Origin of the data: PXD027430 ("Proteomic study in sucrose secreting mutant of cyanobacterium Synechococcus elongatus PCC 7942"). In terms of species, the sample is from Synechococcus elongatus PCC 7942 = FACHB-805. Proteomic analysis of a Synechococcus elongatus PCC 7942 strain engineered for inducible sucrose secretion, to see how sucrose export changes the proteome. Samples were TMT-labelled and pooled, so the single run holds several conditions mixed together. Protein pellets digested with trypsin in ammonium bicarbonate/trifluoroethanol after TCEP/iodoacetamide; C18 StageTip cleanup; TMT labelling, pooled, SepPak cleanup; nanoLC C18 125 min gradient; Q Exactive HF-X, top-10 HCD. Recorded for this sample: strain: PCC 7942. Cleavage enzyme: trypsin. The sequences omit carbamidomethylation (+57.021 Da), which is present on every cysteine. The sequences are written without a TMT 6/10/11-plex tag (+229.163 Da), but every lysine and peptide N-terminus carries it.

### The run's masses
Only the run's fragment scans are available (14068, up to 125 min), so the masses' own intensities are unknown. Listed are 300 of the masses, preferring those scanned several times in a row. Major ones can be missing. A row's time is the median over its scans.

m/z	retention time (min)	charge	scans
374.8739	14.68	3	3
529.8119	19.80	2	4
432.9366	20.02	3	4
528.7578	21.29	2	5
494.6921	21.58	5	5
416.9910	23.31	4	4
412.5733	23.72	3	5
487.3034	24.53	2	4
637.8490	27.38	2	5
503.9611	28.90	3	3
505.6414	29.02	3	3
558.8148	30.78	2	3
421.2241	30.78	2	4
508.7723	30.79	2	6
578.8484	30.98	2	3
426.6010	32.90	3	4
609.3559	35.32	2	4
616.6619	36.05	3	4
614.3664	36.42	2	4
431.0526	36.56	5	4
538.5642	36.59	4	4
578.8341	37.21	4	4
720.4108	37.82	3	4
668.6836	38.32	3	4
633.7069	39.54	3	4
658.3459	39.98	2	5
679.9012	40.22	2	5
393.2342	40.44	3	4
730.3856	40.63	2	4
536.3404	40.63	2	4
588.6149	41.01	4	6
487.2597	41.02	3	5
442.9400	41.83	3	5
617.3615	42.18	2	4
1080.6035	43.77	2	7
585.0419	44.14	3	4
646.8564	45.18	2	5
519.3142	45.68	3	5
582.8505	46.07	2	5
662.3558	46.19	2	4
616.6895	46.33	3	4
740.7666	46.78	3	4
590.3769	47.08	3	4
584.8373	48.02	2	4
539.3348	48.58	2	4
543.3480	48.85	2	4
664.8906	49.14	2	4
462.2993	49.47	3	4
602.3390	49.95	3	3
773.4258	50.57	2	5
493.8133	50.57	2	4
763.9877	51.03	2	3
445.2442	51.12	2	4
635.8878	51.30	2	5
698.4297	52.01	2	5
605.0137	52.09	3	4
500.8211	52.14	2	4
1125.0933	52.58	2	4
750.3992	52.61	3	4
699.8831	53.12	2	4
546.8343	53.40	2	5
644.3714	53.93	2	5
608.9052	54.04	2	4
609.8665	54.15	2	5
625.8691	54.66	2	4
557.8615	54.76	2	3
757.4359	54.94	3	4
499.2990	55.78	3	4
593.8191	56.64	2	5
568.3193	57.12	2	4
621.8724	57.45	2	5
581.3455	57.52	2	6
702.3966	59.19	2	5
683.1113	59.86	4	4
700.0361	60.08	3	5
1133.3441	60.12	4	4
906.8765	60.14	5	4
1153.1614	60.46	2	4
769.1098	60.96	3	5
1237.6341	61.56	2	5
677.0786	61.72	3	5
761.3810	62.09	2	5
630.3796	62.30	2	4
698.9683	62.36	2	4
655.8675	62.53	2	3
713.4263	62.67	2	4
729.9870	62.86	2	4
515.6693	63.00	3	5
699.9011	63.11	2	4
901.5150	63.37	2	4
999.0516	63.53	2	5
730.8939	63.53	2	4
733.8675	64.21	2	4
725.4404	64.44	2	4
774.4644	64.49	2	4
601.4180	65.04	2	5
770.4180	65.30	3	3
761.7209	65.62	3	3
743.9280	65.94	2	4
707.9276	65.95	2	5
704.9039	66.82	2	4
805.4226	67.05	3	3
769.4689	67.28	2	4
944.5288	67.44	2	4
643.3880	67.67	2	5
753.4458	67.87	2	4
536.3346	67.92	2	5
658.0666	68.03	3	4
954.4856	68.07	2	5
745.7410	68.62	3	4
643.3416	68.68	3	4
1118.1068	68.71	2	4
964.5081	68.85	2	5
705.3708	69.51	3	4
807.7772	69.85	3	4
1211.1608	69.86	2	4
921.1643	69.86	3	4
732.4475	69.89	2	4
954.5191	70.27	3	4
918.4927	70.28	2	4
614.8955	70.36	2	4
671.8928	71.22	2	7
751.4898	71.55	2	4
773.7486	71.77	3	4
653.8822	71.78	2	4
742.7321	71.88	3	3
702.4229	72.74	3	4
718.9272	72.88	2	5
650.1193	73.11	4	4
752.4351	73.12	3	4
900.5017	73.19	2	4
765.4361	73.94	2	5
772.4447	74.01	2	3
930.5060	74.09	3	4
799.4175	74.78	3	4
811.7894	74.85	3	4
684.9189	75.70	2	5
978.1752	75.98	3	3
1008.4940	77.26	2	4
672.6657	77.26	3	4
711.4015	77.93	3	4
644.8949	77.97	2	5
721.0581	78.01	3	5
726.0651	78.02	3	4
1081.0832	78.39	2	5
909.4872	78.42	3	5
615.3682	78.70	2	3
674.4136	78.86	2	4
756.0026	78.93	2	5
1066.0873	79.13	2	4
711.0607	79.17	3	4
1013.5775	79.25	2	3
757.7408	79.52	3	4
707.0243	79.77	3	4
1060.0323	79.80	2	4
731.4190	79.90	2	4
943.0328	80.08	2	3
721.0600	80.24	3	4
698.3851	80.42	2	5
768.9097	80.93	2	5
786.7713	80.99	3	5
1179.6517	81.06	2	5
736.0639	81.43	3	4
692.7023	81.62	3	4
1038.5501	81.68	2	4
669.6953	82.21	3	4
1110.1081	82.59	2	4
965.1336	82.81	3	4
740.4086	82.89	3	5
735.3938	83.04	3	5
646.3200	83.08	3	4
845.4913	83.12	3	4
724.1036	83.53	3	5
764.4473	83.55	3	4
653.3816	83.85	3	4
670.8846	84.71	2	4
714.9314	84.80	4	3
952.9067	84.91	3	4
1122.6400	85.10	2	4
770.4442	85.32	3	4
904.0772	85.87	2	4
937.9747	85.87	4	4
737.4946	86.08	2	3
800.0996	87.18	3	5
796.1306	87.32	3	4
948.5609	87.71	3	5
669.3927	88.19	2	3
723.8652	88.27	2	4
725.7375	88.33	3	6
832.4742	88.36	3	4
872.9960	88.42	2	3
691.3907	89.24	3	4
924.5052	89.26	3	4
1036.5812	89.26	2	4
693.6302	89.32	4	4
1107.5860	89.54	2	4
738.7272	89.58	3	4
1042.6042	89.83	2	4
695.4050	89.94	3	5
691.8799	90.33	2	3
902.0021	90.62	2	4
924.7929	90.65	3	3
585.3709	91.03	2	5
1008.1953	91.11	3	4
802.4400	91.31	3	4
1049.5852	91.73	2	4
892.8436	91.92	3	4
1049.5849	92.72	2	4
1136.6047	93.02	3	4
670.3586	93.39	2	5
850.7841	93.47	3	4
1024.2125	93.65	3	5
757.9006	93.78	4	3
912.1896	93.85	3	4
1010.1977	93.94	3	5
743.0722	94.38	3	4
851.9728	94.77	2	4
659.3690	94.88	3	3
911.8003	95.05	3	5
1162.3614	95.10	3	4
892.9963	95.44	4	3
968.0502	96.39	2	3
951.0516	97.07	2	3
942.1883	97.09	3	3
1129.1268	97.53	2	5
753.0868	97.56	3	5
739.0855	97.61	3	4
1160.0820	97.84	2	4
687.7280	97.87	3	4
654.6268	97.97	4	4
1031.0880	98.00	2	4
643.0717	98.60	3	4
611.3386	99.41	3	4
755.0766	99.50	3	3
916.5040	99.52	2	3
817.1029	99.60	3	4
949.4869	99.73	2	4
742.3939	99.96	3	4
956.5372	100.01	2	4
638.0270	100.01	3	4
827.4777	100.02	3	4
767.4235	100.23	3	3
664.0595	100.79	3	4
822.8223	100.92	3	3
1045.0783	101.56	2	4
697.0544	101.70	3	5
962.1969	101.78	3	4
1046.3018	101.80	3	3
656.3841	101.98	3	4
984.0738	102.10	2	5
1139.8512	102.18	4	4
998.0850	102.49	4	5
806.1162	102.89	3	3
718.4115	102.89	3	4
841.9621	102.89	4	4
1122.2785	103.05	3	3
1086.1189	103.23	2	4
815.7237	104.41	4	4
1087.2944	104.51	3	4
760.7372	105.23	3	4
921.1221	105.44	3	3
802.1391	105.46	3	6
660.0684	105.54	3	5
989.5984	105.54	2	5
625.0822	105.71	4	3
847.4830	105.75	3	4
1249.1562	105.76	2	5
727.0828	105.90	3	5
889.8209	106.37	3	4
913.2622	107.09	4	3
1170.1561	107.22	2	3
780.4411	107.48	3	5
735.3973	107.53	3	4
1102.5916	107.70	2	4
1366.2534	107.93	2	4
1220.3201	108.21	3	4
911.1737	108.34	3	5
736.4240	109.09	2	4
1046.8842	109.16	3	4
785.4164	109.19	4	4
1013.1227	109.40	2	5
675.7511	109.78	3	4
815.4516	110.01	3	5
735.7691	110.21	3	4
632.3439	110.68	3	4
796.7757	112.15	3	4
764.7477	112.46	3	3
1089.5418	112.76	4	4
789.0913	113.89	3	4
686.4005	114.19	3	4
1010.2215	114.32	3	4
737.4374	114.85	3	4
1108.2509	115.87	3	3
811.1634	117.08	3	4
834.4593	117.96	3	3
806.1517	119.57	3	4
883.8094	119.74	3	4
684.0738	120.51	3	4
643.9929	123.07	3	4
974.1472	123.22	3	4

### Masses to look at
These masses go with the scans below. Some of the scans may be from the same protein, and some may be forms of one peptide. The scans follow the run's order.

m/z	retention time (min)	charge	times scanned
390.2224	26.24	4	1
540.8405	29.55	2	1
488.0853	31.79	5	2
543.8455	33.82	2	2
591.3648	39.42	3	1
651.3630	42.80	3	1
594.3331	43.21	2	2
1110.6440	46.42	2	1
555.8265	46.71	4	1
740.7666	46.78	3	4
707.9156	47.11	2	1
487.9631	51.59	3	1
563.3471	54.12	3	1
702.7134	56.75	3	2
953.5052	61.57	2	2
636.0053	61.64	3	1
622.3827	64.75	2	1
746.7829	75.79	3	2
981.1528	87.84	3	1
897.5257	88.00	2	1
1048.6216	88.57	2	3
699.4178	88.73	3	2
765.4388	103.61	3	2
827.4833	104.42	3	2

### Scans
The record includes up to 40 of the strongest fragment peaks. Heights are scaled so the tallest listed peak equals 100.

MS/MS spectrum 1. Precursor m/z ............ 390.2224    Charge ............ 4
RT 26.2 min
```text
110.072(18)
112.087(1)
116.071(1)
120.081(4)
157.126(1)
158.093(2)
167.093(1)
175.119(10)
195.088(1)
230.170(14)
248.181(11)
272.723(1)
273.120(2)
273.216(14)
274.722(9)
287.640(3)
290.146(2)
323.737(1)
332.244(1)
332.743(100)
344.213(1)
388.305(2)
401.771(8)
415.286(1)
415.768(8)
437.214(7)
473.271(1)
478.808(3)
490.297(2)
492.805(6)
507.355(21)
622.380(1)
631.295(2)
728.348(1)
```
Proposed sequence: WGKPGHFDR [almost certain]
Marked peaks: 110.072 is Imm-H, 112.087 is Imm-R-NH3, 120.081 is Imm-F, 158.093 is y1-NH3, 175.119 is y1, 230.170 is cleaved tag, 273.120 is y2-NH3, 287.640 is y4++, 290.146 is y2, 415.768 is b3++, 437.214 is y3, 473.271 is b2, 492.805 is b5++, 631.295 is y5, 728.348 is y6

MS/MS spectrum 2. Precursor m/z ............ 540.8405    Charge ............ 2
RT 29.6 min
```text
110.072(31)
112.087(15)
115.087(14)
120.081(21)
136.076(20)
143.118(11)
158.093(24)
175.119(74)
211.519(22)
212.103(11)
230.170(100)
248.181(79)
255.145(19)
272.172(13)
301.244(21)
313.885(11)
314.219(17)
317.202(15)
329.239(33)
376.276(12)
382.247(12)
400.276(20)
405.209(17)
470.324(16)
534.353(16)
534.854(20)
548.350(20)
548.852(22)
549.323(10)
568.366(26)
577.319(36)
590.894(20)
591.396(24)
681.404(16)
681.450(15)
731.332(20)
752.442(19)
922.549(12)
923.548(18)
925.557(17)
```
Proposed sequence: VAPAIQPR [almost certain]
Marked peaks: 112.087 is Imm-R-NH3, 158.093 is y1-NH3, 175.119 is y1, 230.170 is cleaved tag, 255.145 is y2-NH3, 272.172 is y2, 301.244 is a1, 329.239 is b1, 400.276 is b2, 568.366 is b4, 681.404 is y6, 681.450 is b5, 752.442 is y7

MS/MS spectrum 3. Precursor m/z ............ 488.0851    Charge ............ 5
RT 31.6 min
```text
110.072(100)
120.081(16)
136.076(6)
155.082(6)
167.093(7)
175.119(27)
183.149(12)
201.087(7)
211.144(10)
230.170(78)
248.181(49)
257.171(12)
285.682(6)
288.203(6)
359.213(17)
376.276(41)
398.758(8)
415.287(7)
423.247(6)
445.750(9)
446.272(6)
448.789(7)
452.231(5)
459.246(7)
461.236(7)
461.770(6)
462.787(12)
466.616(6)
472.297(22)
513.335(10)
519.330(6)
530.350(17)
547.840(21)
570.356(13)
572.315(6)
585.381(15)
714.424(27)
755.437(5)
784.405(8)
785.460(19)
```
Proposed sequence: EILEAHKGPFTGQGHK [almost certain]
Marked peaks: 110.072 is Imm-H, 120.081 is Imm-F, 155.082 is internal-GP, 201.087 is internal-EA, 230.170 is cleaved tag, 257.171 is y2++, 285.682 is y3++, 359.213 is b1, 376.276 is y1, 415.287 is internal-KG, 446.272 is b8+++, 472.297 is b2, 513.335 is y2, 570.356 is y3, 585.381 is b3, 714.424 is b4, 755.437 is y5, 785.460 is b5

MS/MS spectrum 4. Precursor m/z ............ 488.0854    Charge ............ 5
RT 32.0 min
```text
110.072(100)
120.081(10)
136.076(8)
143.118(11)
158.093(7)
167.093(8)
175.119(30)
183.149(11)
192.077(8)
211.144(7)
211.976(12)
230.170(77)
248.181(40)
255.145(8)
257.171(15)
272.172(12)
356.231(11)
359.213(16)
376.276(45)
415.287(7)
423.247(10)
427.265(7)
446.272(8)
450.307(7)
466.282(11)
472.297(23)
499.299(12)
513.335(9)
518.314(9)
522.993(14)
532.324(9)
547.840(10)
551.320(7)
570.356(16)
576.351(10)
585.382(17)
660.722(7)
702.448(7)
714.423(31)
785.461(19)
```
Same precursor as scan 3 and at about the same time. The peaks in common include scan 3's b3, b4, b5, b8+++, y1, y2, y2++ and y3.
Proposed sequence: EILEAHKGPFTGQGHK [almost certain]
Marked peaks: 110.072 is Imm-H, 120.081 is Imm-F, 230.170 is cleaved tag, 257.171 is y2++, 359.213 is b1, 376.276 is y1, 415.287 is internal-KG, 427.265 is b7+++, 446.272 is b8+++, 472.297 is b2, 513.335 is y2, 551.320 is y11+++, 570.356 is y3, 585.382 is b3, 714.423 is b4, 785.461 is b5

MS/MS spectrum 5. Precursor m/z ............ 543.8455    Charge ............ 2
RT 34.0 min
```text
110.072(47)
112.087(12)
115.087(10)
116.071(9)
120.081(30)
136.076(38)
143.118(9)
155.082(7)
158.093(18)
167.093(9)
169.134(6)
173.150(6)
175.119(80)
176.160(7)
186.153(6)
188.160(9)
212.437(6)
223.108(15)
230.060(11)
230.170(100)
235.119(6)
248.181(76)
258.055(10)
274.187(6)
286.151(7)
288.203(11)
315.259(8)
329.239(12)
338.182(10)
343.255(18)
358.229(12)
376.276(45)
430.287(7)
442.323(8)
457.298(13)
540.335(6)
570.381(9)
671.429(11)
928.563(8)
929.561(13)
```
Proposed sequence: QVITLQR [almost certain]
Marked peaks: 112.087 is Imm-R-NH3, 158.093 is y1-NH3, 175.119 is y1, 230.170 is cleaved tag, 286.151 is y2-NH3, 358.229 is b1, 457.298 is b2, 570.381 is b3, 671.429 is b4

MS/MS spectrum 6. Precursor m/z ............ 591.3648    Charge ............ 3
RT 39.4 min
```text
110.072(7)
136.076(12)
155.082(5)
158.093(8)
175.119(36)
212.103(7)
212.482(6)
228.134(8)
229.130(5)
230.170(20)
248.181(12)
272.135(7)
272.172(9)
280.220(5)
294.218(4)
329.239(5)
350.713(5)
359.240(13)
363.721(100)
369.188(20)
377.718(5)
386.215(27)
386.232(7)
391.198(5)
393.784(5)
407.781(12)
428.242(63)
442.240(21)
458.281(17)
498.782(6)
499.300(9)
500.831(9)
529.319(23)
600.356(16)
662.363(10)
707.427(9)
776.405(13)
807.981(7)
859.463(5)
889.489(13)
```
Proposed sequence: KVQVSIQGDALR [almost certain]
Marked peaks: 158.093 is y1-NH3, 175.119 is y1, 230.170 is cleaved tag, 294.218 is b1++, 359.240 is y3, 377.718 is y7-H2O++, 407.781 is b3++, 500.831 is b5++, 707.427 is b9++, 859.463 is y8

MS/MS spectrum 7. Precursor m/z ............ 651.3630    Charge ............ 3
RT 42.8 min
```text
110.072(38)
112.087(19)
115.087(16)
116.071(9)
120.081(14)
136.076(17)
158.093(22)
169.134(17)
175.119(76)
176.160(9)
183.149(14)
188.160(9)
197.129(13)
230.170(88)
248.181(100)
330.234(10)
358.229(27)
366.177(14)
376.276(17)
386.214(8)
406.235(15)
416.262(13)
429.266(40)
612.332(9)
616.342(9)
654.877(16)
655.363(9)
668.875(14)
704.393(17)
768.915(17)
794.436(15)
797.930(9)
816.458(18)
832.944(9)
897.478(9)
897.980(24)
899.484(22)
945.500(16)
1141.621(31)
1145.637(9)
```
Proposed sequence: QAPERPVESLAEQLR [almost certain]
Marked peaks: 112.087 is Imm-R-NH3, 158.093 is y1-NH3, 169.134 is internal-PV-CO, 175.119 is y1, 197.129 is internal-PV, 230.170 is cleaved tag, 330.234 is a1, 358.229 is b1, 406.235 is b5++, 416.262 is y3, 429.266 is b2, 612.332 is b9++, 616.342 is y5, 655.363 is b4, 668.875 is b10++, 704.393 is b11++, 768.915 is b12++, 794.436 is b5-NH3, 797.930 is y14++, 816.458 is y7, 832.944 is b13++, 945.500 is y8, 1141.621 is y10

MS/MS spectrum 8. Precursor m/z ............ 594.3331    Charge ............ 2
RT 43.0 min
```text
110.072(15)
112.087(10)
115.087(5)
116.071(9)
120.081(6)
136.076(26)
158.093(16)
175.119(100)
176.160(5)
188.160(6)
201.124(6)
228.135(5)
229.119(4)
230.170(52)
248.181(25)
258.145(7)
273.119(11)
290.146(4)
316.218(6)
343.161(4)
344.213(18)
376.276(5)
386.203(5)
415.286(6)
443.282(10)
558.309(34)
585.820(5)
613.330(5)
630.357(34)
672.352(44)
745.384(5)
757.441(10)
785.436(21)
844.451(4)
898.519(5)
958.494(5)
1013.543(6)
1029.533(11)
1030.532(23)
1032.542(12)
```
Proposed sequence: NVDNLLDR [almost certain]
Marked peaks: 112.087 is Imm-R-NH3, 158.093 is y1-NH3, 175.119 is y1, 201.124 is internal-LD-CO, 228.135 is internal-NL, 229.119 is internal-LD, 230.170 is cleaved tag, 273.119 is y2-NH3, 290.146 is y2, 316.218 is a1, 343.161 is internal-DNL, 344.213 is b1, 386.203 is y3-NH3, 415.286 is a2, 443.282 is b2, 558.309 is b3, 585.820 is precursor-NH3++, 613.330 is y5-NH3, 630.357 is y5, 672.352 is b4, 745.384 is y6, 757.441 is a5, 785.436 is b5, 844.451 is y7, 898.519 is b6, 1013.543 is b7

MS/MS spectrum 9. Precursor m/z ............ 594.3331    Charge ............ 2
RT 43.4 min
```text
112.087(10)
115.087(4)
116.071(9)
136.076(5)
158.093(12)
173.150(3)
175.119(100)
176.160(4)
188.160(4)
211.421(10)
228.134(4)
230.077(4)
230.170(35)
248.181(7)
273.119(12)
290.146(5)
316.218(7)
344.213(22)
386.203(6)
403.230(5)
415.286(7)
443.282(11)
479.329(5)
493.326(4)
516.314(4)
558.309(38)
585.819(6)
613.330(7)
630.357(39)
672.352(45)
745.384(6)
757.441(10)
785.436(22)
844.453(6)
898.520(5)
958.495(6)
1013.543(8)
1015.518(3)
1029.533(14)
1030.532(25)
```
The same precursor as scan 8 and at about the same time. The peaks in common include scan 8's b5, b6, b7, y1, y2, y5, y6 and y7.
Proposed sequence: NVDNLLDR [almost certain]
Marked peaks: 112.087 is Imm-R-NH3, 158.093 is y1-NH3, 175.119 is y1, 228.134 is internal-NL, 230.077 is internal-DN, 230.170 is cleaved tag, 273.119 is y2-NH3, 290.146 is y2, 316.218 is a1, 344.213 is b1, 386.203 is y3-NH3, 403.230 is y3, 415.286 is a2, 443.282 is b2, 516.314 is y4, 558.309 is b3, 585.819 is precursor-NH3++, 613.330 is y5-NH3, 630.357 is y5, 672.352 is b4, 745.384 is y6, 757.441 is a5, 785.436 is b5, 844.453 is y7, 898.520 is b6, 1013.543 is b7

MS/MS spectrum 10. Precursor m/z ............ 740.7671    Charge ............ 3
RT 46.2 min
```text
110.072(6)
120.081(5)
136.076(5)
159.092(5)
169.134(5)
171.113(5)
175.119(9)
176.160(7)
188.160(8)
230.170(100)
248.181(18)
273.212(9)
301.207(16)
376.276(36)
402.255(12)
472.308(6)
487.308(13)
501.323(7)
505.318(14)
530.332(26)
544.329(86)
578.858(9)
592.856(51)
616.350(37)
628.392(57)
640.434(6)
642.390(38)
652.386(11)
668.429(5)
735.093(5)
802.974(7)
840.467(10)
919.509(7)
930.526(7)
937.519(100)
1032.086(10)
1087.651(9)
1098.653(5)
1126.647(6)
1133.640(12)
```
Proposed sequence: ATVDKNPVPTSFEK [almost certain]
Marked peaks: 120.081 is Imm-F, 230.170 is cleaved tag, 273.212 is a1, 301.207 is b1, 376.276 is y1, 402.255 is b2, 472.308 is internal-KN, 487.308 is b5++, 501.323 is b3, 505.318 is y2, 544.329 is b6++, 592.856 is b7++, 616.350 is b4, 642.390 is b8++, 652.386 is y3, 668.429 is internal-KNPV, 735.093 is precursor-NH3+++, 802.974 is y10++, 840.467 is y5, 919.509 is y6-H2O, 937.519 is y6, 1087.651 is b6, 1133.640 is y8

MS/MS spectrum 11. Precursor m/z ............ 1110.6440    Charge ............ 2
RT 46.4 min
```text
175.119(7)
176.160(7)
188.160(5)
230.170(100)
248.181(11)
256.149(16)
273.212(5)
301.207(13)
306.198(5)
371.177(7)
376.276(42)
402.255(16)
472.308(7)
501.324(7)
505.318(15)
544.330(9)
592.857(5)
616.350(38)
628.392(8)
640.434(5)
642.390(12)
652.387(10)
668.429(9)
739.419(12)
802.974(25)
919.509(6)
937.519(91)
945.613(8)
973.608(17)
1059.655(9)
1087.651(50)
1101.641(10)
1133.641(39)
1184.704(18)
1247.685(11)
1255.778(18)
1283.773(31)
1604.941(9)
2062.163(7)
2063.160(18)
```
Same neutral mass as scan 10, at another charge and at about the same time. The peaks in common include that scan's b7++, b8++, y1, y2, y3, y6, y8 and y10++.
Proposed sequence: ATVDKNPVPTSFEK [almost certain]
Marked peaks: 230.170 is cleaved tag, 273.212 is a1, 301.207 is b1, 376.276 is y1, 402.255 is b2, 472.308 is internal-KN, 501.324 is b3, 505.318 is y2, 592.857 is b7++, 616.350 is b4, 642.390 is b8++, 652.387 is y3, 668.429 is internal-KNPV, 739.419 is y4, 802.974 is y10++, 919.509 is y6-H2O, 937.519 is y6, 945.613 is a5, 973.608 is b5, 1059.655 is a6, 1087.651 is b6, 1101.641 is precursor-H2O++, 1133.641 is y8, 1184.704 is b7, 1247.685 is y9, 1255.778 is a8, 1283.773 is b8, 1604.941 is y10

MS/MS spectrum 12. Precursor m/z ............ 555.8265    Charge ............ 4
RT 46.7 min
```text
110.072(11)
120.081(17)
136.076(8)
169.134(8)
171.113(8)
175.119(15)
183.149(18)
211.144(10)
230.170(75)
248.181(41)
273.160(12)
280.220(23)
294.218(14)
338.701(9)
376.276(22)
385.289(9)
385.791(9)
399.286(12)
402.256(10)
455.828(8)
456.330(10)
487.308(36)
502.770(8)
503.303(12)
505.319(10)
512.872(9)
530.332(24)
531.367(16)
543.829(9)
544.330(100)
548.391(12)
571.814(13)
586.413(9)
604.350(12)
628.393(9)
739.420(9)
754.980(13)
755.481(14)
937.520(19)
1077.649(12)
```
Same neutral mass as scan 10, in a different charge state and at about the same time. Shared peaks include that scan's b2, b5++, b6++, y1, y2 and y6.
Proposed sequence: ATVDKNPVPTSFEK [almost certain]
Marked peaks: 120.081 is Imm-F, 230.170 is cleaved tag, 376.276 is y1, 402.256 is b2, 487.308 is b5++, 505.319 is y2, 544.330 is b6++, 739.420 is y4, 937.520 is y6

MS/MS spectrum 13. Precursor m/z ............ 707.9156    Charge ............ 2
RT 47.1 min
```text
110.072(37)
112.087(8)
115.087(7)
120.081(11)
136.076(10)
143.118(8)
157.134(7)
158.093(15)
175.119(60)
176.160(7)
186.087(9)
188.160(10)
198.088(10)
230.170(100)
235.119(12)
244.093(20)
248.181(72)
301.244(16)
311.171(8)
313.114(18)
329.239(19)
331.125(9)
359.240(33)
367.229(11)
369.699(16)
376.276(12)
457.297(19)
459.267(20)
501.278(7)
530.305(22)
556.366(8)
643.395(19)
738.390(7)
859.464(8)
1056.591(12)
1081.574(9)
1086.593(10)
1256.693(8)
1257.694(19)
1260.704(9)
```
Relative to scan 6, the neutral mass is about 357.26 Da lighter. Recurring here: that scan's y1, y3 and y8.
Proposed sequence: VQVSIQGDALR [almost certain]
Marked peaks: 112.087 is Imm-R-NH3, 158.093 is y1-NH3, 175.119 is y1, 230.170 is cleaved tag, 244.093 is internal-GDA, 301.244 is a1, 329.239 is b1, 359.240 is y3, 457.297 is b2, 556.366 is b3, 643.395 is b4, 859.464 is y8, 1056.591 is b8, 1086.593 is y10

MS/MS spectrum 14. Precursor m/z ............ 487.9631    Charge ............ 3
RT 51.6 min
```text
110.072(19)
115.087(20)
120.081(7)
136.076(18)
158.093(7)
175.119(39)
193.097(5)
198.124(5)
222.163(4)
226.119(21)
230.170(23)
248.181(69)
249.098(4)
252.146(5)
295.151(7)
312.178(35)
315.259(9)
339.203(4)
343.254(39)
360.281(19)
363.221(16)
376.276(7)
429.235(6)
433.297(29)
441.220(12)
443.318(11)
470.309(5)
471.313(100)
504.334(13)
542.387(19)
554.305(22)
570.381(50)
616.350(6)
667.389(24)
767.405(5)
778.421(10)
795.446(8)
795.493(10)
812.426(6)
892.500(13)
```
Proposed sequence: LQVPQLLEHR [almost certain]
Marked peaks: 110.072 is Imm-H, 158.093 is y1-NH3, 175.119 is y1, 198.124 is internal-PQ-CO, 226.119 is internal-PQ, 230.170 is cleaved tag, 295.151 is y2-NH3, 312.178 is y2, 315.259 is a1, 339.203 is internal-PQL, 343.254 is b1, 441.220 is y3, 443.318 is a2, 471.313 is b2, 542.387 is a3, 554.305 is y4, 570.381 is b3, 667.389 is y5, 778.421 is y6-NH3, 795.446 is y6, 795.493 is b5, 892.500 is y7

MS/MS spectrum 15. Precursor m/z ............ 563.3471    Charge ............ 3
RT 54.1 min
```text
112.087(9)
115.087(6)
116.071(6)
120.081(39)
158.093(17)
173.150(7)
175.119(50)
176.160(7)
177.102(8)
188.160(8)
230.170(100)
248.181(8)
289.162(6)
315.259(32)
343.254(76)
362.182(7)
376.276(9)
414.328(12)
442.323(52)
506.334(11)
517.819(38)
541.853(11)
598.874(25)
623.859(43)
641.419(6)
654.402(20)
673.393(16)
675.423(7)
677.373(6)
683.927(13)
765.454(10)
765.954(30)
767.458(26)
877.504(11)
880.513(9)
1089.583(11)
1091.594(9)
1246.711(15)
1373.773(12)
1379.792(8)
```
Proposed sequence: LVPDKANLGFR [almost certain]
Marked peaks: 112.087 is Imm-R-NH3, 120.081 is Imm-F, 158.093 is y1-NH3, 175.119 is y1, 230.170 is cleaved tag, 315.259 is a1, 343.254 is b1, 362.182 is y3-NH3, 414.328 is a2, 442.323 is b2, 506.334 is b5++, 517.819 is y7++, 541.853 is b6++, 598.874 is b7++, 623.859 is y9++, 654.402 is b4, 673.393 is y10++, 677.373 is y6, 683.927 is b9++, 1246.711 is y9

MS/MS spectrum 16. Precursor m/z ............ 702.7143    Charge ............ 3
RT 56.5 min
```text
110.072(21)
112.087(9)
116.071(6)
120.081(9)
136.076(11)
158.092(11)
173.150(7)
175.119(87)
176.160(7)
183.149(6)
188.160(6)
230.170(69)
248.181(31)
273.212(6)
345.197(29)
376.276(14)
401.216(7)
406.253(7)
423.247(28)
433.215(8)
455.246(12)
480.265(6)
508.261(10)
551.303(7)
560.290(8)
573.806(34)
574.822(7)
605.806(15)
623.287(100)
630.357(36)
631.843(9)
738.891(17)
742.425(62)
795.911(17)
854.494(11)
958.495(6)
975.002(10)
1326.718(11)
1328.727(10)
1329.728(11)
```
Proposed sequence: DYDPAKNVDNLLDR [almost certain]
Marked peaks: 112.087 is Imm-R-NH3, 136.076 is Imm-Y, 158.092 is y1-NH3, 175.119 is y1, 230.170 is cleaved tag, 345.197 is b1, 480.265 is a2, 508.261 is b2, 574.822 is b6++, 623.287 is b3, 630.357 is y5, 631.843 is b7++, 738.891 is b9++, 742.425 is y11++, 795.911 is b10++, 854.494 is internal-PAKNVD, 958.495 is y8

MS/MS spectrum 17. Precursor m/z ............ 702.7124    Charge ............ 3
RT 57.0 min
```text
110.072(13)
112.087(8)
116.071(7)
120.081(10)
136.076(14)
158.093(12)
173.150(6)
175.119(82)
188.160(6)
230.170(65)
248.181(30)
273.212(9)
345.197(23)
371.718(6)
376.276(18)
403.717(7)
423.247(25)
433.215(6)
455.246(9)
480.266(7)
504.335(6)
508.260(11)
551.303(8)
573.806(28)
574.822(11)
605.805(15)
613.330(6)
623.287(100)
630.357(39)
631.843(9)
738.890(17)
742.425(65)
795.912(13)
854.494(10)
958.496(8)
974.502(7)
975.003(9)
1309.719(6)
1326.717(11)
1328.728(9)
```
The same precursor as scan 16 and at about the same time. The peaks in common include that scan's b6++, b7++, b9++, b10++, y1, y5, y8 and y11++.
Proposed sequence: DYDPAKNVDNLLDR [almost certain]
Marked peaks: 112.087 is Imm-R-NH3, 136.076 is Imm-Y, 158.093 is y1-NH3, 175.119 is y1, 230.170 is cleaved tag, 345.197 is b1, 480.266 is a2, 508.260 is b2, 574.822 is b6++, 613.330 is y5-NH3, 623.287 is b3, 630.357 is y5, 631.843 is b7++, 738.890 is b9++, 742.425 is y11++, 795.912 is b10++, 854.494 is internal-PAKNVD, 958.496 is y8

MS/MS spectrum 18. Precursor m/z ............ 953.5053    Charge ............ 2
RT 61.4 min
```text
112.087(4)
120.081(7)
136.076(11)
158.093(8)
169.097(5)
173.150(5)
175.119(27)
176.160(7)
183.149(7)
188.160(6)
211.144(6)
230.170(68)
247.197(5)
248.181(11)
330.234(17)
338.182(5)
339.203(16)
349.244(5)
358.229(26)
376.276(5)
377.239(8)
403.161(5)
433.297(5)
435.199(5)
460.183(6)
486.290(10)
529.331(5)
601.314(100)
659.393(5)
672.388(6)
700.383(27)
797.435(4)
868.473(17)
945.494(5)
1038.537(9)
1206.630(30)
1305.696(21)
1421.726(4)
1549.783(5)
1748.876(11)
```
Proposed sequence: QQDVPAPLQFTNYR [almost certain]
Marked peaks: 112.087 is Imm-R-NH3, 120.081 is Imm-F, 136.076 is Imm-Y, 158.093 is y1-NH3, 169.097 is internal-PA, 175.119 is y1, 183.149 is internal-PL-CO, 211.144 is internal-PL, 230.170 is cleaved tag, 330.234 is a1, 338.182 is y2, 339.203 is internal-PLQ, 358.229 is b1, 435.199 is y3-NH3, 486.290 is b2, 601.314 is b3, 672.388 is a4, 700.383 is b4, 797.435 is b5, 868.473 is b6, 1038.537 is y8, 1206.630 is y10, 1305.696 is y11

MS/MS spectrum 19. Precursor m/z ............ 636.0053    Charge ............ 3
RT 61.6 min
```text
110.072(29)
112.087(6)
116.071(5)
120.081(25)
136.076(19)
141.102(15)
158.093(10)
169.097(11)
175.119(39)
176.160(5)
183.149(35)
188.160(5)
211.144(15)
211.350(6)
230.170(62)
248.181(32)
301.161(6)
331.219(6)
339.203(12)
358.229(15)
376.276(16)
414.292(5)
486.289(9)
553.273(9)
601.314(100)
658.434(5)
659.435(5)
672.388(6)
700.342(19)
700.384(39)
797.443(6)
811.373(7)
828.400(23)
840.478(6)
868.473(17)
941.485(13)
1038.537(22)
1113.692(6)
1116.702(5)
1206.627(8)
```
Same neutral mass as scan 18, in a different charge state and at about the same time. The peaks in common include scan 18's b2, b3, b4, b5, b6, y1, y8 and y10.
Proposed sequence: QQDVPAPLQFTNYR [almost certain]
Marked peaks: 112.087 is Imm-R-NH3, 120.081 is Imm-F, 136.076 is Imm-Y, 141.102 is internal-PA-CO, 158.093 is y1-NH3, 169.097 is internal-PA, 175.119 is y1, 183.149 is internal-PL-CO, 211.144 is internal-PL, 230.170 is cleaved tag, 339.203 is internal-PLQ, 358.229 is b1, 486.289 is b2, 553.273 is y4, 601.314 is b3, 672.388 is a4, 700.342 is y5, 700.384 is b4, 797.443 is b5, 811.373 is y6-NH3, 828.400 is y6, 840.478 is a6, 868.473 is b6, 941.485 is y7, 1038.537 is y8, 1206.627 is y10

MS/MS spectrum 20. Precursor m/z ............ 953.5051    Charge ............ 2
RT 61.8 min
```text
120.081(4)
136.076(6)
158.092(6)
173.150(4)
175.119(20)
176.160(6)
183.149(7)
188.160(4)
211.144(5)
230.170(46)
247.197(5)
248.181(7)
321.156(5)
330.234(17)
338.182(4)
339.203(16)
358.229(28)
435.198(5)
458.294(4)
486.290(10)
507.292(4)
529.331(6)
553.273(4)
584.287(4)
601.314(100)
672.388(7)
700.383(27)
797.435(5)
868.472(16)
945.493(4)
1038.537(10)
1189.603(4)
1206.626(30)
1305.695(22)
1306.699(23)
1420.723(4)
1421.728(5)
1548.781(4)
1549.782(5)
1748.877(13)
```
The same precursor as scan 18 and at about the same time. Shared peaks include scan 18's b4, b5, b6, y1, y2, y8, y10 and y11.
Proposed sequence: QQDVPAPLQFTNYR [almost certain]
Marked peaks: 120.081 is Imm-F, 136.076 is Imm-Y, 158.092 is y1-NH3, 175.119 is y1, 183.149 is internal-PL-CO, 211.144 is internal-PL, 230.170 is cleaved tag, 321.156 is y2-NH3, 330.234 is a1, 338.182 is y2, 339.203 is internal-PLQ, 358.229 is b1, 435.198 is y3-NH3, 458.294 is a2, 486.290 is b2, 507.292 is internal-PAPLQ, 553.273 is y4, 584.287 is b3-NH3, 601.314 is b3, 672.388 is a4, 700.383 is b4, 797.435 is b5, 868.472 is b6, 1038.537 is y8, 1189.603 is y10-NH3, 1206.626 is y10, 1305.695 is y11, 1306.699 is y11 M+1, 1420.723 is y12, 1421.728 is y12 M+1, 1548.781 is y13, 1549.782 is y13 M+1

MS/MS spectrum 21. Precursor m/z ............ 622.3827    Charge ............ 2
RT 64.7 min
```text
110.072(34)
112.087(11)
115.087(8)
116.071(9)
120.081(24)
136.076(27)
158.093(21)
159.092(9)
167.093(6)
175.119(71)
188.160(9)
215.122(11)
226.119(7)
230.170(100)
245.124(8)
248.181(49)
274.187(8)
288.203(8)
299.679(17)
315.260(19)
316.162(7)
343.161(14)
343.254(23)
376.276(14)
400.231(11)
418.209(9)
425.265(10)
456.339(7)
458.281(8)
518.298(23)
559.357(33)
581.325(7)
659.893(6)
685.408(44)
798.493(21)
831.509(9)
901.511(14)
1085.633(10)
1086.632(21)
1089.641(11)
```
Proposed sequence: IINDLIASR [almost certain]
Marked peaks: 112.087 is Imm-R-NH3, 158.093 is y1-NH3, 175.119 is y1, 230.170 is cleaved tag, 245.124 is y2-NH3, 315.260 is a1, 316.162 is y3-NH3, 343.161 is internal-IND, 343.254 is b1, 456.339 is b2, 559.357 is y5, 685.408 is b4, 798.493 is b5, 901.511 is y8

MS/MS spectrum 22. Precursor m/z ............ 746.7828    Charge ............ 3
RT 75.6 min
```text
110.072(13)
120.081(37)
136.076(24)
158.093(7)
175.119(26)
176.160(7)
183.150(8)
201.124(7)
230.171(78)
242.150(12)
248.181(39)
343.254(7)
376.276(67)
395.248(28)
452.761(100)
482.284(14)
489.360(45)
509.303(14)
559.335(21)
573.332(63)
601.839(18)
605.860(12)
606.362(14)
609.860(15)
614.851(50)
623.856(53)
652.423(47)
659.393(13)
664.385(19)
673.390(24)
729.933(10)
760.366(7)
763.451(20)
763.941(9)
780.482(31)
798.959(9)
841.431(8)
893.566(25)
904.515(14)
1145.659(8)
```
Proposed sequence: SKDDLQTVIQYLK [almost certain]
Marked peaks: 136.076 is Imm-Y, 201.124 is internal-TV, 230.171 is cleaved tag, 242.150 is internal-LQ, 376.276 is y1, 395.248 is b3++, 452.761 is b4++, 489.360 is y2, 509.303 is b5++, 573.332 is b6++, 614.851 is b7-H2O++, 623.856 is b7++, 652.423 is y3, 664.385 is b8-H2O++, 673.390 is b8++, 729.933 is b9++, 763.451 is y4-NH3, 780.482 is y4, 893.566 is y5, 904.515 is b4, 1145.659 is b6

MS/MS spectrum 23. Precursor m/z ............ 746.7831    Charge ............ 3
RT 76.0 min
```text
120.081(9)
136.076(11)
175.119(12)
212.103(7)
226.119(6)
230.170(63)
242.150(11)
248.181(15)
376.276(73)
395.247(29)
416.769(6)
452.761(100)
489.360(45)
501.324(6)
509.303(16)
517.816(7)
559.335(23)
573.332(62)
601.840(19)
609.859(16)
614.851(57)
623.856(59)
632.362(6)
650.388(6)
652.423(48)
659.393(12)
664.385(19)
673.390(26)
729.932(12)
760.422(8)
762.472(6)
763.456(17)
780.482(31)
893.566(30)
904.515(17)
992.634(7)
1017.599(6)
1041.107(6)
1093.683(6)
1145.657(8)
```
The same precursor as scan 22 and at about the same time. The peaks in common include that scan's b7++, b8++, b9++, y1, y2, y3, y4 and y5.
Proposed sequence: SKDDLQTVIQYLK [almost certain]
Marked peaks: 136.076 is Imm-Y, 230.170 is cleaved tag, 242.150 is internal-LQ, 376.276 is y1, 395.247 is b3++, 452.761 is b4++, 489.360 is y2, 509.303 is b5++, 573.332 is b6++, 614.851 is b7-H2O++, 623.856 is b7++, 652.423 is y3, 664.385 is b8-H2O++, 673.390 is b8++, 729.932 is b9++, 762.472 is y4-H2O, 763.456 is y4-NH3, 780.482 is y4, 893.566 is y5, 904.515 is b4, 992.634 is y6, 1017.599 is b5, 1093.683 is y7, 1145.657 is b6

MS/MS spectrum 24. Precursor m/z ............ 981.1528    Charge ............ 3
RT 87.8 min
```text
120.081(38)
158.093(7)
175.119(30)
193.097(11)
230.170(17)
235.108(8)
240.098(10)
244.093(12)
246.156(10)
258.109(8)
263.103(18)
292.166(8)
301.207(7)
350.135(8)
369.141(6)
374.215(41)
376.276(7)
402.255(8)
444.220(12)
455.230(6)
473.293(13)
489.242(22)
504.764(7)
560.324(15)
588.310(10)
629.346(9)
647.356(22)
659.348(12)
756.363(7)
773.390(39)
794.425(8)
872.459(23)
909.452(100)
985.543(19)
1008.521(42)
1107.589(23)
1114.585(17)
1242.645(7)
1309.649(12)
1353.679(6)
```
Proposed sequence: ATASSFDVVSDFDQQELVNAVDQAR [almost certain]
Marked peaks: 120.081 is Imm-F, 158.093 is y1-NH3, 175.119 is y1, 230.170 is cleaved tag, 235.108 is internal-SF, 240.098 is internal-QE-H2O, 244.093 is internal-DQ, 246.156 is y2, 258.109 is internal-QE, 263.103 is internal-FD, 301.207 is b1, 350.135 is internal-SFD, 374.215 is y3, 402.255 is b2, 473.293 is b3, 489.242 is y4, 560.324 is b4, 588.310 is y5, 629.346 is b5-H2O, 647.356 is b5, 659.348 is y6, 756.363 is y7-NH3, 773.390 is y7, 794.425 is b6, 872.459 is y8, 909.452 is b7, 985.543 is y9, 1008.521 is b8, 1107.589 is b9, 1114.585 is y10, 1242.645 is y11, 1309.649 is b11, 1353.679 is y12-NH3

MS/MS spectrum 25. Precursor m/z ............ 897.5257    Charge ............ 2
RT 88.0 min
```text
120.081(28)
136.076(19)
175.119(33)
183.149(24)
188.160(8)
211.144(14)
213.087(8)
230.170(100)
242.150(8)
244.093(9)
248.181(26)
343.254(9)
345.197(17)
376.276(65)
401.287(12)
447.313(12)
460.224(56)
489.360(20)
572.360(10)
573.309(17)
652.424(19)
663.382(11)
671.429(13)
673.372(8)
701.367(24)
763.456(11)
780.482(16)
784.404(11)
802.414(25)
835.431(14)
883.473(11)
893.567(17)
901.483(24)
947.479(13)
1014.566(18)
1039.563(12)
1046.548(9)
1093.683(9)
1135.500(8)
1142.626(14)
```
Compared with scan 22, the neutral mass is about 444.29 Da lighter. Recurring here: that scan's y1, y2, y3, y4 and y5. Moved by the same mass: scan 22's b4 to 460.224 (b2 here), b6 to 701.367 (b4 here).
Proposed sequence: DDLQTVIQYLK [almost certain]
Marked peaks: 136.076 is Imm-Y, 230.170 is cleaved tag, 242.150 is internal-LQ, 345.197 is b1, 376.276 is y1, 460.224 is b2, 489.360 is y2, 573.309 is b3, 652.424 is y3, 673.372 is a4, 701.367 is b4, 763.456 is y4-NH3, 780.482 is y4, 784.404 is b5-H2O, 802.414 is b5, 883.473 is b6-H2O, 893.567 is y5, 901.483 is b6, 1014.566 is b7, 1093.683 is y7, 1142.626 is b8

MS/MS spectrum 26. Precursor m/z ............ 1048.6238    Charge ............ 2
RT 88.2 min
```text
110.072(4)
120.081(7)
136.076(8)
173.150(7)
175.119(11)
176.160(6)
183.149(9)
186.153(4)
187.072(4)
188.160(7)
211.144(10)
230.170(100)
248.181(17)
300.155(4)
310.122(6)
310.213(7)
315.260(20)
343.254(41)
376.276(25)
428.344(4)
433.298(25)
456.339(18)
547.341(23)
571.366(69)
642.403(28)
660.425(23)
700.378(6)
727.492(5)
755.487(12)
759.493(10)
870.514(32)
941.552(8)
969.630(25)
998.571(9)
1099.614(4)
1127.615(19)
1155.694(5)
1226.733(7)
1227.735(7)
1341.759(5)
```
Proposed sequence: LLDAIDAGEPLVLNGK [almost certain]
Marked peaks: 183.149 is internal-PL-CO, 187.072 is internal-DA, 211.144 is internal-PL, 230.170 is cleaved tag, 300.155 is internal-LDA, 310.213 is internal-PLV, 315.260 is a1, 343.254 is b1, 376.276 is y1, 428.344 is a2, 433.298 is y2, 456.339 is b2, 547.341 is y3, 571.366 is b3, 642.403 is b4, 660.425 is y4, 727.492 is a5, 755.487 is b5, 759.493 is y5, 870.514 is b6, 941.552 is b7, 969.630 is y7, 998.571 is b8, 1099.614 is a9, 1127.615 is b9, 1155.694 is y9, 1226.733 is y10, 1227.735 is y10 M+1, 1341.759 is y11

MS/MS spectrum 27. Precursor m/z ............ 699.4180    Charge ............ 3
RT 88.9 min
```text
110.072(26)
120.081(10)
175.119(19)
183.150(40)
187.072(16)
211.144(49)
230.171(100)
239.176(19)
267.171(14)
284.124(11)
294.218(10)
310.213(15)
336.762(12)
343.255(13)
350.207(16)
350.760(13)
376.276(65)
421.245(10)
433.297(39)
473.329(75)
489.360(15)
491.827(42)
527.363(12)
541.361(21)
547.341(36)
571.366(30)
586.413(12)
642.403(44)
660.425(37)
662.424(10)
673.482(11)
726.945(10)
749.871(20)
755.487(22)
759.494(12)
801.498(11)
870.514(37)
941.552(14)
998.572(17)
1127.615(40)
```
Same neutral mass as scan 26, at another charge. The peaks in common include scan 26's b7, b8, b9, y1, y2, y3, y4 and y5.
Proposed sequence: LLDAIDAGEPLVLNGK [almost certain]
Marked peaks: 230.171 is cleaved tag, 284.124 is internal-GEP, 310.213 is internal-PLV, 343.255 is b1, 376.276 is y1, 433.297 is y2, 547.341 is y3, 571.366 is b3, 642.403 is b4, 660.425 is y4, 755.487 is b5, 759.494 is y5, 870.514 is b6, 941.552 is b7, 998.572 is b8, 1127.615 is b9

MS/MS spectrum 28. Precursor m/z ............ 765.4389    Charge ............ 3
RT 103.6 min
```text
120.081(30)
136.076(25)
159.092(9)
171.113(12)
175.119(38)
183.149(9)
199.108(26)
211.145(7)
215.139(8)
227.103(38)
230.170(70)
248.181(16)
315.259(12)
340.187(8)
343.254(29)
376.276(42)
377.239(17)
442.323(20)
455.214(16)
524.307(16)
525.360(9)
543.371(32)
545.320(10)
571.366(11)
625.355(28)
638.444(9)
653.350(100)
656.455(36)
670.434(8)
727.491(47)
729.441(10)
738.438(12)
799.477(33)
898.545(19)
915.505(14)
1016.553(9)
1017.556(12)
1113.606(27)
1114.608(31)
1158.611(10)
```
Proposed sequence: IVTLAPELDPTGEAIAWLR [almost certain]
Marked peaks: 159.092 is Imm-W, 175.119 is y1, 230.170 is cleaved tag, 315.259 is a1, 340.187 is internal-PEL, 343.254 is b1, 442.323 is b2, 455.214 is internal-PELD, 525.360 is b3-H2O, 543.371 is b3, 545.320 is y4, 638.444 is b4-H2O, 656.455 is b4, 727.491 is b5, 729.441 is y6, 915.505 is y8, 1016.553 is y9, 1113.606 is y10, 1114.608 is y10 M+1

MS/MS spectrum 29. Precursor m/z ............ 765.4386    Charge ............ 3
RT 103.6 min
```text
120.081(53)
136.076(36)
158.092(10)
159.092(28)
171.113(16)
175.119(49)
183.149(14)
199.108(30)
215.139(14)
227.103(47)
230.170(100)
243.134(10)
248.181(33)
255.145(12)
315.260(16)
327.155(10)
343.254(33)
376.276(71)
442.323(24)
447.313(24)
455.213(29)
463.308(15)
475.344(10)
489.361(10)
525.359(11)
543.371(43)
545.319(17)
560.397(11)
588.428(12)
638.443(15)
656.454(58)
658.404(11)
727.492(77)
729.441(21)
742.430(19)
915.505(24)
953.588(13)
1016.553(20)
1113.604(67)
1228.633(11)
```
The same precursor as scan 28 and at about the same time. Shared peaks include that scan's b4, b5, y1, y4, y6, y8, y9 and y10.
Proposed sequence: IVTLAPELDPTGEAIAWLR [almost certain]
Marked peaks: 158.092 is y1-NH3, 159.092 is Imm-W, 171.113 is internal-PT-CO, 175.119 is y1, 199.108 is internal-PT, 215.139 is internal-TL, 227.103 is internal-PE, 230.170 is cleaved tag, 243.134 is internal-EL, 315.260 is a1, 343.254 is b1, 442.323 is b2, 455.213 is internal-PELD, 525.359 is b3-H2O, 543.371 is b3, 545.319 is y4, 638.443 is b4-H2O, 656.454 is b4, 658.404 is y5, 727.492 is b5, 729.441 is y6, 915.505 is y8, 953.588 is b7, 1016.553 is y9, 1113.604 is y10, 1228.633 is y11

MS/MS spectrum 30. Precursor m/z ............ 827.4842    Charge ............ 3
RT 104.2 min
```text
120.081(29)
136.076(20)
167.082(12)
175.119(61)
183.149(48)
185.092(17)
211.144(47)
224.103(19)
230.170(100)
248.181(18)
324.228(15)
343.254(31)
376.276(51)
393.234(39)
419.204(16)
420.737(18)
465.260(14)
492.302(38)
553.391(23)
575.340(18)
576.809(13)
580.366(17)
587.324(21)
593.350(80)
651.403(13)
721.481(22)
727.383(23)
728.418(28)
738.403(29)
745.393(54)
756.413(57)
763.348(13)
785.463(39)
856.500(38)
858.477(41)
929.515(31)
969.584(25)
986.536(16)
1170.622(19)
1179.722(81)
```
Proposed sequence: LEDGTLAGTTLPLLAGVQNLVR [almost certain]
Marked peaks: 175.119 is y1, 183.149 is internal-LP-CO, 211.144 is internal-LP, 230.170 is cleaved tag, 324.228 is internal-LPL, 343.254 is b1, 393.234 is y7++, 587.324 is b3, 727.383 is b5-H2O, 745.393 is b5, 785.463 is y7, 856.500 is y8, 858.477 is b6, 929.515 is b7, 969.584 is y9, 986.536 is b8, 1170.622 is b10-H2O, 1179.722 is y11

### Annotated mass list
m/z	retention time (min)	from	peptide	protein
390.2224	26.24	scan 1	WGKPGHFDR	psaA
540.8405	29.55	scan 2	VAPAIQPR	psaA
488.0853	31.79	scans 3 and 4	EILEAHKGPFTGQGHK	psaA
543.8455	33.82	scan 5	QVITLQR	Synpcc7942_0865
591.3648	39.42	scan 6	KVQVSIQGDALR	Synpcc7942_0865
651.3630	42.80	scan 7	QAPERPVESLAEQLR	Protein serine/threonine phosphatase (Q31P59)
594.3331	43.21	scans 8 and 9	NVDNLLDR	psaA
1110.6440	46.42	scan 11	ATVDKNPVPTSFEK	psaA
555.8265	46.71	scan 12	ATVDKNPVPTSFEK	psaA
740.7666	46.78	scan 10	ATVDKNPVPTSFEK	psaA
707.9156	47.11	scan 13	VQVSIQGDALR	Synpcc7942_0865
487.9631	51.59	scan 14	LQVPQLLEHR	Protein serine/threonine phosphatase (Q31P59)
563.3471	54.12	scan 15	LVPDKANLGFR	psaA
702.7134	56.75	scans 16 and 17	DYDPAKNVDNLLDR	psaA
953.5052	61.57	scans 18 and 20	QQDVPAPLQFTNYR	Synpcc7942_0865
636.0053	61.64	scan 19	QQDVPAPLQFTNYR	Synpcc7942_0865
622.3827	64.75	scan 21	IINDLIASR	Protein serine/threonine phosphatase (Q31P59)
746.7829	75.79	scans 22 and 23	SKDDLQTVIQYLK	Synpcc7942_0865
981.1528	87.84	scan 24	ATASSFDVVSDFDQQELVNAVDQAR	Synpcc7942_0865
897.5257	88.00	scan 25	DDLQTVIQYLK	Synpcc7942_0865
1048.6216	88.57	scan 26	LLDAIDAGEPLVLNGK	psaA
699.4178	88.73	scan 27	LLDAIDAGEPLVLNGK	psaA
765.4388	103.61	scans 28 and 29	IVTLAPELDPTGEAIAWLR	Putative N-acetylglucosamine-6-phosphate deacetylase (Q8GMR2)
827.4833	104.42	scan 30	LEDGTLAGTTLPLLAGVQNLVR	Putative N-acetylglucosamine-6-phosphate deacetylase (Q8GMR2)

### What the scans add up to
- Scans 1, 2, 3, 4, 8, 9, 10, 11, 12, 15, 16, 17, 26 and 27: 8 peptides of Photosystem I P700 chlorophyll a apoprotein A1 (psaA, Q31LJ0). These scans cover residues 14-36, 226-241, 335-350, 427-440, 573-583 and 721-728 of its 763 residues.
- Scans 5, 6, 13, 18, 19, 20, 22, 23, 24 and 25: 7 peptides of Nucleotide-binding protein Synpcc7942_0865 (Synpcc7942_0865, Q31PX4). These scans cover residues 2-26, 95-101, 121-132 and 137-163 of its 163 residues.
- Scans 7, 14 and 21: 3 peptides of Protein serine/threonine phosphatase (Synpcc7942_1130, Q31P59). These scans cover residues 309-333 and 338-346 of its 604 residues.
- Scans 28, 29 and 30: 2 peptides of Putative N-acetylglucosamine-6-phosphate deacetylase (sek0030, Q8GMR2). These scans cover residues 179-197 and 315-336 of its 404 residues.